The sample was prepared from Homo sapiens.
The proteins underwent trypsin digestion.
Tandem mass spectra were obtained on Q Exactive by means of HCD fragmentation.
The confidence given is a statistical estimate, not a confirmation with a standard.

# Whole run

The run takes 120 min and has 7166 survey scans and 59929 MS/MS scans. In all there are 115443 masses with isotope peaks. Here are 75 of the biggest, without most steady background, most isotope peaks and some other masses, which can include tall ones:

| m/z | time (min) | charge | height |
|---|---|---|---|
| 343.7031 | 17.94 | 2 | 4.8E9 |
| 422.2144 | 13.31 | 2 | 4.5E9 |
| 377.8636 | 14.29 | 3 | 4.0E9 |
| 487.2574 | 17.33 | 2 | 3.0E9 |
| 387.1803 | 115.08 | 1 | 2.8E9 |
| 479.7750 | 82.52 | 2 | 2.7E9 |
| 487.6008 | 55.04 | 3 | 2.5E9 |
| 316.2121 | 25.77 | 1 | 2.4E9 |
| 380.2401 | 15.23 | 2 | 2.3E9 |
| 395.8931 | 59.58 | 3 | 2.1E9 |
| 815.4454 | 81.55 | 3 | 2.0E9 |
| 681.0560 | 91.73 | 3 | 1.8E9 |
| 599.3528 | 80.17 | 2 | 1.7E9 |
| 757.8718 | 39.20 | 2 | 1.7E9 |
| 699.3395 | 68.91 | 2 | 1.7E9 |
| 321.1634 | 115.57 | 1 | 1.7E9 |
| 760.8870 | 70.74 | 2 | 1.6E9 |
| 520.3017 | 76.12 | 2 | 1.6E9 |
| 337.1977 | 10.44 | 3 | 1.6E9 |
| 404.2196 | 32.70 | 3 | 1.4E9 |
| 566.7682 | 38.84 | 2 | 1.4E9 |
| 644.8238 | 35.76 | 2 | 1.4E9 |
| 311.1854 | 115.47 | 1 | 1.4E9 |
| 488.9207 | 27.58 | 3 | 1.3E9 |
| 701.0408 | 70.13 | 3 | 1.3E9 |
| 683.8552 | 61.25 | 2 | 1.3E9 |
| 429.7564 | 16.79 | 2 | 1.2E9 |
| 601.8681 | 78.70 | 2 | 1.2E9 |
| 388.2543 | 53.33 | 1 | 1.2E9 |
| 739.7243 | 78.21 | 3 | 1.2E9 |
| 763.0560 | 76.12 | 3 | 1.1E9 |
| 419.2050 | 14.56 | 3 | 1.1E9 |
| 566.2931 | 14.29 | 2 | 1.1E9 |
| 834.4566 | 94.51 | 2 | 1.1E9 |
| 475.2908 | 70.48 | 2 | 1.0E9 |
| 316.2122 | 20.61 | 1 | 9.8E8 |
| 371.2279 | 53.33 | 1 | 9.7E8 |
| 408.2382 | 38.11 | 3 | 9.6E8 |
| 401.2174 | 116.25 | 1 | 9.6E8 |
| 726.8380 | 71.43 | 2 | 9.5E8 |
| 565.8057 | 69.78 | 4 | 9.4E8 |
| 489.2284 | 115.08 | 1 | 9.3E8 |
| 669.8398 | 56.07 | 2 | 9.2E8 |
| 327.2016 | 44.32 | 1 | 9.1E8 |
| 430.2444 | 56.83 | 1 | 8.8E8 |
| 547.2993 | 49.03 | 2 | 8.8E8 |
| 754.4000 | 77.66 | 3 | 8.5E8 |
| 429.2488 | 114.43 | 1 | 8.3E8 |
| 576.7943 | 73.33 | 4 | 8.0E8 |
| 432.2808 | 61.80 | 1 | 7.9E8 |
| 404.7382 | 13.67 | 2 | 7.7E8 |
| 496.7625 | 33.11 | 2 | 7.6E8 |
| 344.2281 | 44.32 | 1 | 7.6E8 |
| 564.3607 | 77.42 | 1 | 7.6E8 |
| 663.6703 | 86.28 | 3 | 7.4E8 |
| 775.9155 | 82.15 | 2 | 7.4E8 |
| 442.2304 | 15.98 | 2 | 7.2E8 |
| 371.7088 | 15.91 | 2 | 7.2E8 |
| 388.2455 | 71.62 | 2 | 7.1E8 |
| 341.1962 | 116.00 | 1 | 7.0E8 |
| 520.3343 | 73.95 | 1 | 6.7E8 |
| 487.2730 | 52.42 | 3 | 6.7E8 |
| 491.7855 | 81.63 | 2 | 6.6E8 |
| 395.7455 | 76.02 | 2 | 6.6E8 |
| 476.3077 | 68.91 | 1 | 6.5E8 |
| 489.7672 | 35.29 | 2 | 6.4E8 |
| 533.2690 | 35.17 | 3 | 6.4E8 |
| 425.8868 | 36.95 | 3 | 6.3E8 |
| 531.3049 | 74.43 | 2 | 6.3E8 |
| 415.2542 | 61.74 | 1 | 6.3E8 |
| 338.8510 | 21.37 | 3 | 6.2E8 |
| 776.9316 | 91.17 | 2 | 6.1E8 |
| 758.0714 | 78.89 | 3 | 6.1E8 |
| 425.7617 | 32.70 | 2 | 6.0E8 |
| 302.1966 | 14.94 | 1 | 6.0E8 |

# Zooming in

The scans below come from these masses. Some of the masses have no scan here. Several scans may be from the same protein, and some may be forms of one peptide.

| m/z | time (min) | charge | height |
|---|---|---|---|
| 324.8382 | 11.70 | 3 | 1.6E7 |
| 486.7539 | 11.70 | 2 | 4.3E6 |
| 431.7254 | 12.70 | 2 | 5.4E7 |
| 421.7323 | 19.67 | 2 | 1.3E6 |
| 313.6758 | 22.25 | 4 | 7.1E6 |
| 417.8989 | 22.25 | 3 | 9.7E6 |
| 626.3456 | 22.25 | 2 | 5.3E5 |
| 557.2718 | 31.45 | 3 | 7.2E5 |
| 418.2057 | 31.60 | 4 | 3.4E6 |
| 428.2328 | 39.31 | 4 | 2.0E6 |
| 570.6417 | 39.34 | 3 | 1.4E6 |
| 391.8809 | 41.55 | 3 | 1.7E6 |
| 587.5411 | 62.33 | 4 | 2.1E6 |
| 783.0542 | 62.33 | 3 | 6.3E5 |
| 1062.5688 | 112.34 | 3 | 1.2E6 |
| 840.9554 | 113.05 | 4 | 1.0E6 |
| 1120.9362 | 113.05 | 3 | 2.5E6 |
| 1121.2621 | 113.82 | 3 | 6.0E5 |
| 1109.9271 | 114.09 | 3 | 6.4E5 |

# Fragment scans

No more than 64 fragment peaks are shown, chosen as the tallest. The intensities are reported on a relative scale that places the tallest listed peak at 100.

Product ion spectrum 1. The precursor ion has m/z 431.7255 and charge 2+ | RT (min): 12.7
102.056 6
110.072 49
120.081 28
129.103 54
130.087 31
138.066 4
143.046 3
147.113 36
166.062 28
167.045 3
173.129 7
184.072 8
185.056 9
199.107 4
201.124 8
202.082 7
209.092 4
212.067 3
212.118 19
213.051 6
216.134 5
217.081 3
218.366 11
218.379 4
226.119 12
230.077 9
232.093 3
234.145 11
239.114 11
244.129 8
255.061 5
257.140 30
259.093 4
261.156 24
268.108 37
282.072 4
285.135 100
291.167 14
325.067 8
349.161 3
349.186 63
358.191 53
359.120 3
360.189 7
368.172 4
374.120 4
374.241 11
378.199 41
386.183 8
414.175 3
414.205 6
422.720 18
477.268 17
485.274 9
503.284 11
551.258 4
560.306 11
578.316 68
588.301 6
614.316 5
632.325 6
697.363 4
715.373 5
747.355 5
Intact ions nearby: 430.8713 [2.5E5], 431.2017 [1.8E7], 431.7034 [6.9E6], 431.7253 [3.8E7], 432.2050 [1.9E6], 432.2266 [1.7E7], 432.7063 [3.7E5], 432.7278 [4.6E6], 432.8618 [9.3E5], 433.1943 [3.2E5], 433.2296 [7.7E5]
Peak identities: y1+ = 147.113; y2+ = 234.145; y3+ = 291.167; y4+ = 378.199; y5+ = 477.268; y6+ = 578.316; y7+ = 715.373; y7++ = 358.191; b2+ = 285.135; b3+ = 386.183; y1-H2O+ = 129.103; y1-NH3+ = 130.087; y2-H2O+ = 216.134; y4-H2O+ = 360.189; y6-H2O+ = 560.306; y7-H2O+ = 697.363; y7-H2O++ = 349.186; b3-H2O+ = 368.172; a2+ = 257.140; parent-H2O++ = 422.720; int TV-CO = 173.129; int TV = 201.124; int VSG-H2O = 226.119; int SGS = 232.093; int HT = 239.114; int VSG = 244.129; imm(H) = 110.072; imm(F) = 120.081
Peptide call: FHTVSGSK
Certainty: 0.99
Protein: Heterogeneous nuclear ribonucleoprotein A/B (HNRNPAB, Q99729)

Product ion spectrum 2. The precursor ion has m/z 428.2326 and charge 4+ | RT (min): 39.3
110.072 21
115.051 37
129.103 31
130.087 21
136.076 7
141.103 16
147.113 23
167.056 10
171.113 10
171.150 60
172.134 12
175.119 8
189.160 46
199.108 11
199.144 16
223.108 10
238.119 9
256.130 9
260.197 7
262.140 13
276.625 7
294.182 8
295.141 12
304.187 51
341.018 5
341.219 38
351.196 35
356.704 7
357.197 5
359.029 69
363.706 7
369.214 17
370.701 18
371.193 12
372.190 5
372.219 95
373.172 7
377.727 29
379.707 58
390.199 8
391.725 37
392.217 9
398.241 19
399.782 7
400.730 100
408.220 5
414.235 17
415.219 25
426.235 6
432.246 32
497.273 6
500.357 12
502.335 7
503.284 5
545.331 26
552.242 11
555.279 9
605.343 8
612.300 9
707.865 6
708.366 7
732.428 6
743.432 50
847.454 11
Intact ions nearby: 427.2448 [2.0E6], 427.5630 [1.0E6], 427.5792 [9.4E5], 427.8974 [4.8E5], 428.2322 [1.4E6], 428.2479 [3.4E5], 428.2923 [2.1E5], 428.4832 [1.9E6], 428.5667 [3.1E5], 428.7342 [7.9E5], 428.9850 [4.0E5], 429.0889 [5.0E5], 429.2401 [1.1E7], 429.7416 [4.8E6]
Peak identities: y1+ = 147.113; y2+ = 260.197; y3+ = 502.335; y5+ = 732.428; y6+ = 847.454; y11++ = 707.865; b2+ = 199.144; y1-H2O+ = 129.103; y1-NH3+ = 130.087; a2+ = 171.150; imm(H) = 110.072; y11++ M+1 = 708.366
Peptide call: VVPTTDHIDTEK[GG]LK
Certainty: 0.99
Protein: TIP41-like protein (TIPRL, O75663)

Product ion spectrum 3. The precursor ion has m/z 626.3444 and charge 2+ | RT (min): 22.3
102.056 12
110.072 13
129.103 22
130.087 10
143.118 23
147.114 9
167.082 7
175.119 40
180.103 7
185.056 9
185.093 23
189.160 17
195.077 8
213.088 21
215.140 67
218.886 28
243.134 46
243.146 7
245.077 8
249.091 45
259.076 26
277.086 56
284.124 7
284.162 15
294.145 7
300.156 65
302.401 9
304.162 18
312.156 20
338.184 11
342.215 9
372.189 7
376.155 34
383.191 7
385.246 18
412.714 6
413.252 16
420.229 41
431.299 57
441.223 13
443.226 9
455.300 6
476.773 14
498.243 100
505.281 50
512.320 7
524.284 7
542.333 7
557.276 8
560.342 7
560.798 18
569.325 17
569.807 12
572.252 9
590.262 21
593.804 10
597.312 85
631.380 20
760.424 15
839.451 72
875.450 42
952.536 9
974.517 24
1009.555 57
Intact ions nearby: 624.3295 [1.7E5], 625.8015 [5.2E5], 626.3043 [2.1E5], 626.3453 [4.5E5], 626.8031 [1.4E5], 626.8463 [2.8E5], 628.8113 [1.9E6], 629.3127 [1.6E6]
Peak identities: y1+ = 175.119; y2+ = 304.162; y3+ = 441.223; y4+ = 498.243; y5+ = 597.312; y6+ = 839.451; y6++ = 420.229; y7+ = 952.536; y7++ = 476.773; y8+ = 1009.555; y8++ = 505.281; y9++ = 569.807; b2+ = 243.134; b3+ = 300.156; y9-H2O++ = 560.798; a2+ = 215.140; int K[GG]V = 342.215; int GIK[GG] = 413.252; int IK[GG]V = 455.300; int GIK[GG]V = 512.320; imm(E) = 102.056; imm(H) = 110.072
Peptide call: LEGIK[GG]VGHER
Certainty: 0.99
Protein: Transmembrane prolyl 4-hydroxylase (P4HTM, Q9NXG6)

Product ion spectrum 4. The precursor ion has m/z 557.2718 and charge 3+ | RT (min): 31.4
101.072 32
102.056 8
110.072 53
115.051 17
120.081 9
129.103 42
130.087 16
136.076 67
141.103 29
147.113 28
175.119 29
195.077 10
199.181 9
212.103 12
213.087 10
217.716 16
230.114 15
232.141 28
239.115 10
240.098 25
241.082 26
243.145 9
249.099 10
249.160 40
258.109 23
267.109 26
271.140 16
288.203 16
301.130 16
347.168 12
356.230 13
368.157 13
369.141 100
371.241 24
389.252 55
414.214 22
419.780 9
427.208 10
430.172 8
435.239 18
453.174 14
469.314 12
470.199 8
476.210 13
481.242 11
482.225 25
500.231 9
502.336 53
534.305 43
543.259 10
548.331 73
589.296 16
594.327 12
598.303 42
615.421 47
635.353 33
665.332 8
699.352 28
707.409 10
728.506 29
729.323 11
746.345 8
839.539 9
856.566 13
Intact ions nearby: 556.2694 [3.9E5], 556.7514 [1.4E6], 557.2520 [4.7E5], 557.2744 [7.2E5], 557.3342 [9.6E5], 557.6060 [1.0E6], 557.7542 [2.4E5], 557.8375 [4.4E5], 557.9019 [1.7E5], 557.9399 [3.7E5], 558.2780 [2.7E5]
Peak identities: y1+ = 175.119; y2+ = 288.203; y3+ = 435.239; y4+ = 598.303; y5+ = 699.352; b3+ = 414.214; b4+ = 543.259; b6+ = 729.323; y3-CH4SO+ = 371.241; y4-CH4SO+ = 534.305; y5-CH4SO+ = 635.353; a2+ = 249.160; int YHE = 430.172; int HEAD = 453.174; imm(E) = 102.056; imm(H) = 110.072; imm(Y) = 136.076
Peptide call: LYHEADK[GG]TYM[Oxidation]LR
Certainty: 0.99
Protein: TIP41-like protein (TIPRL, O75663)

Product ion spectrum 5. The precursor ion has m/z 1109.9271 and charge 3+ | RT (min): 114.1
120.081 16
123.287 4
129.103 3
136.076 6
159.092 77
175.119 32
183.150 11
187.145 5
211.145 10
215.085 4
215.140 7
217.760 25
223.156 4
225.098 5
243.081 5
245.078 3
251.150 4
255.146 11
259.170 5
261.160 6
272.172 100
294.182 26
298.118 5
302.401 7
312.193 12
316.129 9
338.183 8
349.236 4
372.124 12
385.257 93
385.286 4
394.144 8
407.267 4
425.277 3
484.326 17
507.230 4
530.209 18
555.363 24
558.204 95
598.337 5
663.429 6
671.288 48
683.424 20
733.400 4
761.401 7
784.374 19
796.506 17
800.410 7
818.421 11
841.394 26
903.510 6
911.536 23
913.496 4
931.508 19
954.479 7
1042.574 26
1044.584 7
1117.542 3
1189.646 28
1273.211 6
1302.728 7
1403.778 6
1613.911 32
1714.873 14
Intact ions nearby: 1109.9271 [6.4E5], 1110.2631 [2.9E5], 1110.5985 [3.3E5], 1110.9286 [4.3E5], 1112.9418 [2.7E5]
Peak identities: y1+ = 175.119; y2+ = 272.172; y3+ = 385.257; y4+ = 484.326; y5+ = 555.363; y6+ = 683.424; y7+ = 796.506; y8+ = 911.536; y9+ = 1042.574; y10+ = 1189.646; y11+ = 1302.728; y12+ = 1403.778; y14+ = 1613.911; b2+ = 243.081; b3+ = 372.124; b4+ = 558.204; b5+ = 671.288; b6+ = 784.374; b7+ = 841.394; b8+ = 954.479; b9+ = 1117.542; b14+ = 1714.873; y2-NH3+ = 255.146; a2+ = 215.085; a4+ = 530.209; int IP-CO = 183.150; int IT-CO = 187.145; int IP = 211.145; int IT = 215.140; int HI-CO = 223.156; int SH = 225.098; int HI = 251.150; int FL = 261.160; int PIT-H2O = 294.182; int EW-H2O = 298.118; int PIT = 312.193; int EW = 316.129; int LSH = 338.183; int FMD = 394.144; int IPIT = 425.277; int LFMD = 507.230; imm(F) = 120.081; imm(Y) = 136.076; imm(W) = 159.092
Peptide call: C[Pyro-carbamidomethyl]VEWLLGLYFLSHIPITLFMDLQAVLPR
Certainty: 0.75
Protein: Sigma intracellular receptor 2 (TMEM97, Q5BJF2), if the peptide is right

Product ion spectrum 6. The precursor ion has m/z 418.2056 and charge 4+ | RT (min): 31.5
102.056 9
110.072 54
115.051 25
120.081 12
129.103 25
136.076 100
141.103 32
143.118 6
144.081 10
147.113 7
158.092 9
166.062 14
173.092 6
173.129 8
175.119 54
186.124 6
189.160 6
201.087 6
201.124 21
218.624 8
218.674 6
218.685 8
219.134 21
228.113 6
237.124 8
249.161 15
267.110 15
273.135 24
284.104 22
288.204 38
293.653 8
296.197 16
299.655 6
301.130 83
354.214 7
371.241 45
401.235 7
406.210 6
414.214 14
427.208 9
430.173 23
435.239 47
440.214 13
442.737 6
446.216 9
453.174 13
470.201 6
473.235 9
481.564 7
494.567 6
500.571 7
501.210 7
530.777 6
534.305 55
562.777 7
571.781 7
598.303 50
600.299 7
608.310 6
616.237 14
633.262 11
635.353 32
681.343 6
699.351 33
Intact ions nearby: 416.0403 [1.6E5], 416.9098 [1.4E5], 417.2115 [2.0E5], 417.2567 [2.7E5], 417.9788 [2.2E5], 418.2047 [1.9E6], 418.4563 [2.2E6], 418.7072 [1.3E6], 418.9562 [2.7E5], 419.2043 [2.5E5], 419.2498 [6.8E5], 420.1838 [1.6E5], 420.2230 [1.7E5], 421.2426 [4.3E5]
Same neutral mass as scan 4, at another charge and at about the same time. Recurring here: scan 4's b3+, y1+, y2+, y3+, y4+ and y5+.
Peak identities: y1+ = 175.119; y2+ = 288.204; y3+ = 435.239; y4+ = 598.303; y4++ = 299.655; y5+ = 699.351; b3+ = 414.214; y1-NH3+ = 158.092; y3-CH4SO+ = 371.241; y4-CH4SO+ = 534.305; y5-CH4SO+ = 635.353; y5-H2O+ = 681.343; a2+ = 249.161; int YHE = 430.173; int HEAD = 453.174; int YHEA = 501.210; imm(E) = 102.056; imm(H) = 110.072; imm(Y) = 136.076
Peptide call: LYHEADK[GG]TYM[Oxidation]LR
Certainty: 0.99
Protein: TIP41-like protein (TIPRL, O75663)

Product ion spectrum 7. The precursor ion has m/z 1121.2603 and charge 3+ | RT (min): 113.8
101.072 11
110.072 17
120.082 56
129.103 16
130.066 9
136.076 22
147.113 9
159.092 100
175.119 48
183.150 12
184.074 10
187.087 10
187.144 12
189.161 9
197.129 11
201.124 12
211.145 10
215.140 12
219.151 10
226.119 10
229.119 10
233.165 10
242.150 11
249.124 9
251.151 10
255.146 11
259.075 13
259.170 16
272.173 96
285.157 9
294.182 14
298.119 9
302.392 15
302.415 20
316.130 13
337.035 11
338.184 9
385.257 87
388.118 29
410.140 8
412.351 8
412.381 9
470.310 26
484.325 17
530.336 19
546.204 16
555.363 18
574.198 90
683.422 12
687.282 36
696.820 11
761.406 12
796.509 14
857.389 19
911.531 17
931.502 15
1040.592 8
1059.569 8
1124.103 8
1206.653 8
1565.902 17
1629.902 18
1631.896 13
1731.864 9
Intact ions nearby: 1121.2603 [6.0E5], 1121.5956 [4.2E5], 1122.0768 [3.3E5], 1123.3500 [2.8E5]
Peak identities: y1+ = 175.119; y2+ = 272.173; y3+ = 385.257; y4+ = 484.325; y5+ = 555.363; y6+ = 683.422; y7+ = 796.509; y8+ = 911.531; y14+ = 1629.902; y18++ = 1040.592; y2-NH3+ = 255.146; y14-CH4SO+ = 1565.902; int IP-CO = 183.150; int IT-CO = 187.144; int IT-H2O = 197.129; int LS = 201.124; int IP = 211.145; int IT = 215.140; int VE = 229.119; int LQ = 242.150; int HI = 251.151; int EW-H2O = 298.119; int EW = 316.130; int LSH = 338.184; int FM[Oxidation]D = 410.140; imm(Q) = 101.072; imm(H) = 110.072; imm(F) = 120.082; imm(Y) = 136.076; imm(W) = 159.092
Peptide call: C[Carbamidomethyl]VEWLLGLYFLSHIPITLFM[Oxidation]DLQAVLPR via the M+1 peak
Certainty: 0.85
Protein: Sigma intracellular receptor 2 (TMEM97, Q5BJF2)

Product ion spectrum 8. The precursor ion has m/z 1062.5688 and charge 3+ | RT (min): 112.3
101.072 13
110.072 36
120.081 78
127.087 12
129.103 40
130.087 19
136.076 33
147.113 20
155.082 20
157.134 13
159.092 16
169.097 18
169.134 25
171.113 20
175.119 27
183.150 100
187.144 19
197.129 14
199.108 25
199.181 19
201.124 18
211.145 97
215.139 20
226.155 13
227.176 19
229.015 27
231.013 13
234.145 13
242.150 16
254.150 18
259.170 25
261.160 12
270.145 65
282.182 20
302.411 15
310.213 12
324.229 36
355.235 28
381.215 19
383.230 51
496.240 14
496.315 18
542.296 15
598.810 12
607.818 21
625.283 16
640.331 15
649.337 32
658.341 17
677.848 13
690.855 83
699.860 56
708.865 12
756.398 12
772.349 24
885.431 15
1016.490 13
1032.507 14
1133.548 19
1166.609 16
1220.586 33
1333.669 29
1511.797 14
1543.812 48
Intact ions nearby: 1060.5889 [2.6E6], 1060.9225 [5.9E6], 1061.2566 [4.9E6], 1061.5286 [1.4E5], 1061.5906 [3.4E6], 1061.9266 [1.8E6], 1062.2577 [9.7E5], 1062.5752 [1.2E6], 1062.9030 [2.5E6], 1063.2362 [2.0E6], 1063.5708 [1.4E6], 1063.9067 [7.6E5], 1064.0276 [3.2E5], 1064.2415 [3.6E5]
Peak identities: y1+ = 147.113; y2+ = 234.145; y3+ = 381.215; y4+ = 496.240; y5+ = 625.283; y6+ = 772.349; y7+ = 885.431; y8+ = 1032.507; y9+ = 1133.548; y10+ = 1220.586; y11+ = 1333.669; y13+ = 1543.812; b2+ = 199.108; b3+ = 270.145; b4+ = 383.230; b5+ = 496.315; b10++ = 542.296; b11++ = 607.818; b12++ = 658.341; b13++ = 708.865; y1-H2O+ = 129.103; y1-NH3+ = 130.087; b11-H2O++ = 598.810; b12-H2O++ = 649.337; b13-H2O++ = 699.860; b14-H2O+ = 1511.797; b14-H2O++ = 756.398; a2+ = 171.113; a3+ = 242.150; a4+ = 355.235; int PA = 169.097; int IP-CO = 183.150; int TL-CO = 187.144; int TL-H2O = 197.129; int II-CO = 199.181; int LS = 201.124; int IP = 211.145; int TL = 215.139; int II = 227.176; int FL = 261.160; int PAI = 282.182; int LIP = 324.229; imm(H) = 110.072; imm(F) = 120.081; imm(Y) = 136.076
Peptide call: TPAIIYSVHTMTTLIPILSTFLFEDFSK
Certainty: 0.99
Protein: Sigma intracellular receptor 2 (TMEM97, Q5BJF2)

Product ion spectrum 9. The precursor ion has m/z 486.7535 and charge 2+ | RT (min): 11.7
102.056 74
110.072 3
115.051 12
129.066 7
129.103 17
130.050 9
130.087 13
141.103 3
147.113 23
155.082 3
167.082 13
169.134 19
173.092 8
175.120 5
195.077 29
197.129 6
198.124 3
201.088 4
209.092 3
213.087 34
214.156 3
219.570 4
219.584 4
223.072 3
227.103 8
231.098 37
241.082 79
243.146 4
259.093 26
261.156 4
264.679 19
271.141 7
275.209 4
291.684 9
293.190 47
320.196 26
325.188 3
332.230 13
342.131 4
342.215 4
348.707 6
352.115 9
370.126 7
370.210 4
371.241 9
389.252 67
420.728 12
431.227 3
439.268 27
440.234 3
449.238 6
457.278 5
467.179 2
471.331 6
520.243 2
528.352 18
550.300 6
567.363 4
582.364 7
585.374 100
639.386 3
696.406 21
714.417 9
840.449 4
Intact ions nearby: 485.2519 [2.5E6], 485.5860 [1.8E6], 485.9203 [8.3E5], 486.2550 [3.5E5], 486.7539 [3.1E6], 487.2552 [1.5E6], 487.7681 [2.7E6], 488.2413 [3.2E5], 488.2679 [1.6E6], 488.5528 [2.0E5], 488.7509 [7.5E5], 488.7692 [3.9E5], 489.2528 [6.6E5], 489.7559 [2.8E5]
Peak identities: y1+ = 147.113; y2+ = 389.252; y4+ = 585.374; y4++ = 293.190; y5+ = 714.417; b2+ = 259.093; y1-H2O+ = 129.103; y1-NH3+ = 130.087; y2-H2O+ = 371.241; y4-H2O+ = 567.363; y5-H2O+ = 696.406; y5-H2O++ = 348.707; b2-H2O+ = 241.082; b3-H2O+ = 370.126; b4-H2O+ = 467.179; a1+ = 102.056; a2+ = 231.098; int PV-CO = 169.134; int PV = 197.129; int EP-H2O = 209.092; int EP = 227.103; int VK[GG] = 342.215; int PVK[GG] = 439.268
Peptide call: EEEPVK[GG]K
Certainty: 0.98
Protein: Heterogeneous nuclear ribonucleoprotein A/B (HNRNPAB, Q99729) (or a close relative)

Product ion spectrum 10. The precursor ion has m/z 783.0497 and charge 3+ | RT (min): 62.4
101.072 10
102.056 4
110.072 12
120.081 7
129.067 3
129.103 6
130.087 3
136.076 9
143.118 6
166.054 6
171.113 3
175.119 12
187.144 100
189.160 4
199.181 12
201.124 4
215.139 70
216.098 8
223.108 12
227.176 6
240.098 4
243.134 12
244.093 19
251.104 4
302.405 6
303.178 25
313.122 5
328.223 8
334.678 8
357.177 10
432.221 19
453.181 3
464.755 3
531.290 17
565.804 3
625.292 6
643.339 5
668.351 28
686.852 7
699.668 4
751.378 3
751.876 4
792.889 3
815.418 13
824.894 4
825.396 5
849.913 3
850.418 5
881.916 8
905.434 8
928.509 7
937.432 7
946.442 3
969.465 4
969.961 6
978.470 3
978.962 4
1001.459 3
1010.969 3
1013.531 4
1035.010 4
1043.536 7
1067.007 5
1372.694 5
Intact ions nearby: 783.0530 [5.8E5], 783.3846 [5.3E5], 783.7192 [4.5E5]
Peak identities: y1+ = 175.119; y2+ = 303.178; y3+ = 432.221; y4+ = 531.290; y5+ = 668.351; y5++ = 334.678; y6+ = 815.418; y7+ = 928.509; y7++ = 464.755; y8+ = 1043.536; y9++ = 643.339; y10+ = 1372.694; y10++ = 686.852; y11++ = 751.378; y12++ = 824.894; y13++ = 881.916; y16++ = 1067.007; b2+ = 215.139; b3+ = 328.223; y12-CH4SO++ = 792.889; y13-CH4SO++ = 849.913; y14-NH3++ = 937.432; y15-H2O++ = 1001.459; y16-CH4SO++ = 1035.010; a2+ = 187.144; int LL-CO = 199.181; int LL = 227.176; int LE = 243.134; int VEQ = 357.177; imm(Q) = 101.072; imm(E) = 102.056; imm(H) = 110.072; imm(F) = 120.081; y11++ M+1 = 751.876; y12++ M+1 = 825.396; y13-CH4SO++ M+1 = 850.418
Peptide call: TLLEQNM[Oxidation]ESK[GG]DLFHVEQR
Certainty: 0.99
Protein: Girdin (CCDC88A, Q3V6T2)

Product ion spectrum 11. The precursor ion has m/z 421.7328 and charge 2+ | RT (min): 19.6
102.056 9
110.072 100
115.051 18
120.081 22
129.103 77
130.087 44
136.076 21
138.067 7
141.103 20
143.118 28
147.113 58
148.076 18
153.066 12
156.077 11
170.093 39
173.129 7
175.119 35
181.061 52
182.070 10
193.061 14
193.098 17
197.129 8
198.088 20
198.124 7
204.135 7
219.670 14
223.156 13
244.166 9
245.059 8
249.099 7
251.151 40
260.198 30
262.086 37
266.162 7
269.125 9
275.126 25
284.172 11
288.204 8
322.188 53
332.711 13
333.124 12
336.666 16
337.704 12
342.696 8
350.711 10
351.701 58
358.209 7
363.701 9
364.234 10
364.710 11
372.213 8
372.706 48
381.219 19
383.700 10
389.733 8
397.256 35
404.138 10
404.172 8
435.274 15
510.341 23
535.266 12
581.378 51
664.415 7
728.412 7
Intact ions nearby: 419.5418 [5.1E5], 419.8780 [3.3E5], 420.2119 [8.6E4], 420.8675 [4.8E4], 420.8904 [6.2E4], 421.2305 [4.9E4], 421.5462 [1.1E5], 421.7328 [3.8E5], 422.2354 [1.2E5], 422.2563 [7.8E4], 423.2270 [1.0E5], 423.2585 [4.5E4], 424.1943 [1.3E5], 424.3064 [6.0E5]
Peak identities: y1+ = 147.113; y2+ = 260.198; y3+ = 397.256; y4+ = 510.341; y5+ = 581.378; y6+ = 728.412; y6++ = 364.710; b2+ = 262.086; b3+ = 333.124; y1-H2O+ = 129.103; y1-NH3+ = 130.087; y6-CH4SO+ = 664.415; y6-CH4SO++ = 332.711; b2-CH4SO+ = 198.088; b2-NH3+ = 245.059; b3-CH4SO+ = 269.125; parent-CH4SO++ = 389.733; int ALH = 322.188; int LHL = 364.234; int ALHL = 435.274; imm(H) = 110.072
Peptide call: NM[Oxidation]ALHLK
Certainty: 0.99
Protein: Girdin (CCDC88A, Q3V6T2)

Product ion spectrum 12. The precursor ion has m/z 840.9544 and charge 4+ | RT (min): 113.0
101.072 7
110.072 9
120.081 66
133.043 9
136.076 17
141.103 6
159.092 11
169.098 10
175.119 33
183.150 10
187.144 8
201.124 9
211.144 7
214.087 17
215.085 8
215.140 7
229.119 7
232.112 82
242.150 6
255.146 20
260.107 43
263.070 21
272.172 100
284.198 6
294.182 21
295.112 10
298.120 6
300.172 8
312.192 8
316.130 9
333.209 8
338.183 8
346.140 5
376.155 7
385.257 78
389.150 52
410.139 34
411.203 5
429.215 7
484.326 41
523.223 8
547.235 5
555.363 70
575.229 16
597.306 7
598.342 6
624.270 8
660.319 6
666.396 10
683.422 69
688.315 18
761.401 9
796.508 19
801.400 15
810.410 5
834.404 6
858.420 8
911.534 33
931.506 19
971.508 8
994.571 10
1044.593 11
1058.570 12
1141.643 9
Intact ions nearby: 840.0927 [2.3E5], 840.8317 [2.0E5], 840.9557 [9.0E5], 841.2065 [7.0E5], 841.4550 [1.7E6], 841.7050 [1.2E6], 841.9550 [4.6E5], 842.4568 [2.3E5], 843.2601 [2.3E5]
Peak identities: y1+ = 175.119; y2+ = 272.172; y3+ = 385.257; y4+ = 484.326; y5+ = 555.363; y6+ = 683.422; y7+ = 796.508; y8+ = 911.534; y9+ = 1058.570; b2+ = 260.107; b3+ = 389.150; b4+ = 575.229; b5+ = 688.315; b6+ = 801.400; b7+ = 858.420; b8+ = 971.508; y2-NH3+ = 255.146; y6-NH3+ = 666.396; y9-CH4SO+ = 994.571; y10-CH4SO+ = 1141.643; a1+ = 133.043; a2+ = 232.112; a4+ = 547.235; a5+ = 660.319; int IP-CO = 183.150; int IT-CO = 187.144; int LS = 201.124; int IP = 211.144; int IT = 215.140; int VE = 229.119; int LQ = 242.150; int M[Oxidation]D = 263.070; int LLG = 284.198; int PIT-H2O = 294.182; int FM[Oxidation] = 295.112; int EW-H2O = 298.120; int WL = 300.172; int PIT = 312.192; int EW = 316.130; int LSH = 338.183; int M[Oxidation]DL = 376.155; int FM[Oxidation]D = 410.139; int EWL-H2O = 411.203; int EWL = 429.215; int LFM[Oxidation]D = 523.223; imm(Q) = 101.072; imm(H) = 110.072; imm(F) = 120.081; imm(Y) = 136.076; imm(W) = 159.092
Peptide call: C[Carbamidomethyl]VEWLLGLYFLSHIPITLFM[Oxidation]DLQAVLPR
Certainty: 0.99
Protein: Sigma intracellular receptor 2 (TMEM97, Q5BJF2)

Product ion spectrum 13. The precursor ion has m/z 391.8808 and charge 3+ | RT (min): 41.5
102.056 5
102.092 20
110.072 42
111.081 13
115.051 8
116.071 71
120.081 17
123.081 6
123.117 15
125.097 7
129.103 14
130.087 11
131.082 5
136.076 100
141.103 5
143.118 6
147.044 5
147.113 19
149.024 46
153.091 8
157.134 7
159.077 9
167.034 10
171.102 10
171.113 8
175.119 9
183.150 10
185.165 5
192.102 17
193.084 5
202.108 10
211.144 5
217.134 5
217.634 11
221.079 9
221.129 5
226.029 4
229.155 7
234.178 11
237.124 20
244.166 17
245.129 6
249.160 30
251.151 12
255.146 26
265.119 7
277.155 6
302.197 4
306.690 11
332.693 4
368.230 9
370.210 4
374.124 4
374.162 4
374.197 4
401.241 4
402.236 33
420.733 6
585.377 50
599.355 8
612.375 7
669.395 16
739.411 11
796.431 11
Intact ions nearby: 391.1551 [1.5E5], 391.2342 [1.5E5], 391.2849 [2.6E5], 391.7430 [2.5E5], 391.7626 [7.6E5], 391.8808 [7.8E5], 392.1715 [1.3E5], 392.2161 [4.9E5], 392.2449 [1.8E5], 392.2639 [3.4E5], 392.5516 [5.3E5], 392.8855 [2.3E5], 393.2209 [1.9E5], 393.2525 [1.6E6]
Peak identities: y2+ = 255.146; y3+ = 368.230; y5+ = 739.411; y5++ = 370.210; y6+ = 796.431; b2+ = 277.155; a2+ = 249.160; imm(E) = 102.056; imm(H) = 110.072; imm(Y) = 136.076
Peptide call: IYTGEK[GG]LHV
Certainty: 0.99
Protein: Zinc finger protein 765 (ZNF765, Q7L2R6)

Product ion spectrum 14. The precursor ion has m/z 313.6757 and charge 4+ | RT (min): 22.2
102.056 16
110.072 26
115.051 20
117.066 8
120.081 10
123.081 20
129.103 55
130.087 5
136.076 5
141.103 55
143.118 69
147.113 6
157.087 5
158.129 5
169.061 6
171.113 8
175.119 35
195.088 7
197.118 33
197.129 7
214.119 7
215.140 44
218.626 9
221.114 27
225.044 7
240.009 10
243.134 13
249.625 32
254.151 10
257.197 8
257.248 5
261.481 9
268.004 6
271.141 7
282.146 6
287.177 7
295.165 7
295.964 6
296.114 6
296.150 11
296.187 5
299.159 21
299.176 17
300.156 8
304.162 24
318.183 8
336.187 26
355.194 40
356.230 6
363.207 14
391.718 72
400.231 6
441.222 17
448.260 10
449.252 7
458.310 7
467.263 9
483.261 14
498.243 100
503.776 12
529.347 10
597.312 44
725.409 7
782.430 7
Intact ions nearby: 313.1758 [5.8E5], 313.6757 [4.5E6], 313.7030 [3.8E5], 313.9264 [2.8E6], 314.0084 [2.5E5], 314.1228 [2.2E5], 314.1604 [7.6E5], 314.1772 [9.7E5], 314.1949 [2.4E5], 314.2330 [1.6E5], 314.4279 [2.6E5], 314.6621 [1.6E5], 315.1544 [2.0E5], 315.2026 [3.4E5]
The same neutral mass as scan 3, at another charge and at about the same time. Shared peaks include that scan's b2+, b3+, y1+, y2+, y3+, y4+ and y5+.
Peak identities: y1+ = 175.119; y2+ = 304.162; y3+ = 441.222; y3++ = 221.114; y4+ = 498.243; y4++ = 249.625; y5+ = 597.312; y5++ = 299.159; y7+++ = 318.183; b2+ = 243.134; b3+ = 300.156; b3-H2O+ = 282.146; a2+ = 215.140; imm(E) = 102.056; imm(H) = 110.072
Peptide call: LEGIK[GG]VGHER
Certainty: 0.99
Protein: Transmembrane prolyl 4-hydroxylase (P4HTM, Q9NXG6)

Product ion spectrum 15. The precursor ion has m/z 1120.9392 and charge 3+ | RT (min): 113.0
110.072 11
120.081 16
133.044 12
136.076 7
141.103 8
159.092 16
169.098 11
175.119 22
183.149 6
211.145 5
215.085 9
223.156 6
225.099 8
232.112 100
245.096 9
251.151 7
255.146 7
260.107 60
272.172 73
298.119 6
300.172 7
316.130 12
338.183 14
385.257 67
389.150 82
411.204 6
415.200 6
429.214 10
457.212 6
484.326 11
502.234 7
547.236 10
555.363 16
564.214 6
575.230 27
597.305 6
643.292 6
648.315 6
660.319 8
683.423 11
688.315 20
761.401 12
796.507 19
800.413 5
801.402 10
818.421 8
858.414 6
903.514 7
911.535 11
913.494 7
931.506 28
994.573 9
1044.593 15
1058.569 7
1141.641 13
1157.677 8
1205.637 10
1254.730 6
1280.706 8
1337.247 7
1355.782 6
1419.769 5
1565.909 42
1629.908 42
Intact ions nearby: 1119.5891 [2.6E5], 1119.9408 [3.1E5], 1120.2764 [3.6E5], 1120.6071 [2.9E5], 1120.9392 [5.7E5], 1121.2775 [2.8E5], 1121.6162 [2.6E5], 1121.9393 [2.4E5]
Same neutral mass as scan 12, at another charge and at about the same time. Shared peaks include scan 12's y2+, y3+, y4+, y5+, y6+, y7+, y8+ and y9+.
Peak identities: y1+ = 175.119; y2+ = 272.172; y3+ = 385.257; y4+ = 484.326; y5+ = 555.363; y6+ = 683.423; y7+ = 796.507; y8+ = 911.535; y9+ = 1058.569; y10+ = 1205.637; y12+ = 1419.769; y14+ = 1629.908; y22++ = 1280.706; y23++ = 1337.247; b2+ = 260.107; b3+ = 389.150; b4+ = 575.230; b5+ = 688.315; b6+ = 801.402; b7+ = 858.414; y2-NH3+ = 255.146; y9-CH4SO+ = 994.573; y10-CH4SO+ = 1141.641; y11-CH4SO+ = 1254.730; y14-CH4SO+ = 1565.909; a1+ = 133.044; a2+ = 232.112; a4+ = 547.236; a5+ = 660.319; int IP-CO = 183.149; int IP = 211.145; int HI-CO = 223.156; int SH = 225.099; int HI = 251.151; int EW-H2O = 298.119; int WL = 300.172; int EW = 316.130; int LSH = 338.183; int EWL-H2O = 411.204; int VEW = 415.200; int EWL = 429.214; imm(H) = 110.072; imm(F) = 120.081; imm(Y) = 136.076; imm(W) = 159.092
Peptide call: C[Carbamidomethyl]VEWLLGLYFLSHIPITLFM[Oxidation]DLQAVLPR
Certainty: 0.99
Protein: Sigma intracellular receptor 2 (TMEM97, Q5BJF2)

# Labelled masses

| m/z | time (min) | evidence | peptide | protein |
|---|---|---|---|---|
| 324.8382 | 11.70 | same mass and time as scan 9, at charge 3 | EEEPVK[GG]K | HNRNPAB (or a close relative) |
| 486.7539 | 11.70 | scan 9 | EEEPVK[GG]K | HNRNPAB (or a close relative) |
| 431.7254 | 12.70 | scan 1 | FHTVSGSK | HNRNPAB |
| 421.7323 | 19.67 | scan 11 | NM[Oxidation]ALHLK | CCDC88A |
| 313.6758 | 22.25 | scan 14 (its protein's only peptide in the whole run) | LEGIK[GG]VGHER | P4HTM (rests on one peptide) |
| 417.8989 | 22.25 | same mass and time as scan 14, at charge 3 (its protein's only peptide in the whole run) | LEGIK[GG]VGHER | P4HTM (rests on one peptide) |
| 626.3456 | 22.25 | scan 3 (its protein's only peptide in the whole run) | LEGIK[GG]VGHER | P4HTM (rests on one peptide) |
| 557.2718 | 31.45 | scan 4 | LYHEADK[GG]TYM[Oxidation]LR | TIPRL |
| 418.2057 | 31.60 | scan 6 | LYHEADK[GG]TYM[Oxidation]LR | TIPRL |
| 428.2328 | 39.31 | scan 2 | VVPTTDHIDTEK[GG]LK | TIPRL |
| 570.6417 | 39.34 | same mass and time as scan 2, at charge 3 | VVPTTDHIDTEK[GG]LK | TIPRL |
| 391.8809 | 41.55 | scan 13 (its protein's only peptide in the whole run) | IYTGEK[GG]LHV | ZNF765 (rests on one peptide) |
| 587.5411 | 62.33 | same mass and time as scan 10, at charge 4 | TLLEQNM[Oxidation]ESK[GG]DLFHVEQR | CCDC88A |
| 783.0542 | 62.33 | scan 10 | TLLEQNM[Oxidation]ESK[GG]DLFHVEQR | CCDC88A |
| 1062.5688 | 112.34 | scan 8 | TPAIIYSVHTMTTLIPILSTFLFEDFSK | TMEM97 |
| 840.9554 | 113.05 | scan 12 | C[Carbamidomethyl]VEWLLGLYFLSHIPITLFM[Oxidation]DLQAVLPR | TMEM97 |
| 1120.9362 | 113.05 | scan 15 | C[Carbamidomethyl]VEWLLGLYFLSHIPITLFM[Oxidation]DLQAVLPR | TMEM97 |
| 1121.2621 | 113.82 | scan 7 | C[Carbamidomethyl]VEWLLGLYFLSHIPITLFM[Oxidation]DLQAVLPR via the M+1 peak | TMEM97 |
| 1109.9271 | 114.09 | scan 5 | C[Pyro-carbamidomethyl]VEWLLGLYFLSHIPITLFMDLQAVLPR (uncertain) | TMEM97, if the peptide is right |

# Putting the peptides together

- Scans 1 and 9: 2 peptides of Heterogeneous nuclear ribonucleoprotein A/B (HNRNPAB, Q99729). These scans cover residues 204-210 and 216-223 of its 332 residues. 1 of the peptides could also come from a close relative.
- Scans 2, 4 and 6: 2 peptides of TIP41-like protein (TIPRL, O75663). These scans cover residues 129-142 and 201-212 of its 272 residues.
- Scans 7, 8, 12 and 15: 2 peptides of Sigma intracellular receptor 2 (TMEM97, Q5BJF2). These scans cover residues 9-36 and 98-125 of its 176 residues. Scan 5 may belong here too.
- Scans 10 and 11: 2 peptides of Girdin (CCDC88A, Q3V6T2). These scans cover residues 192-198 and 1340-1357 of its 1871 residues.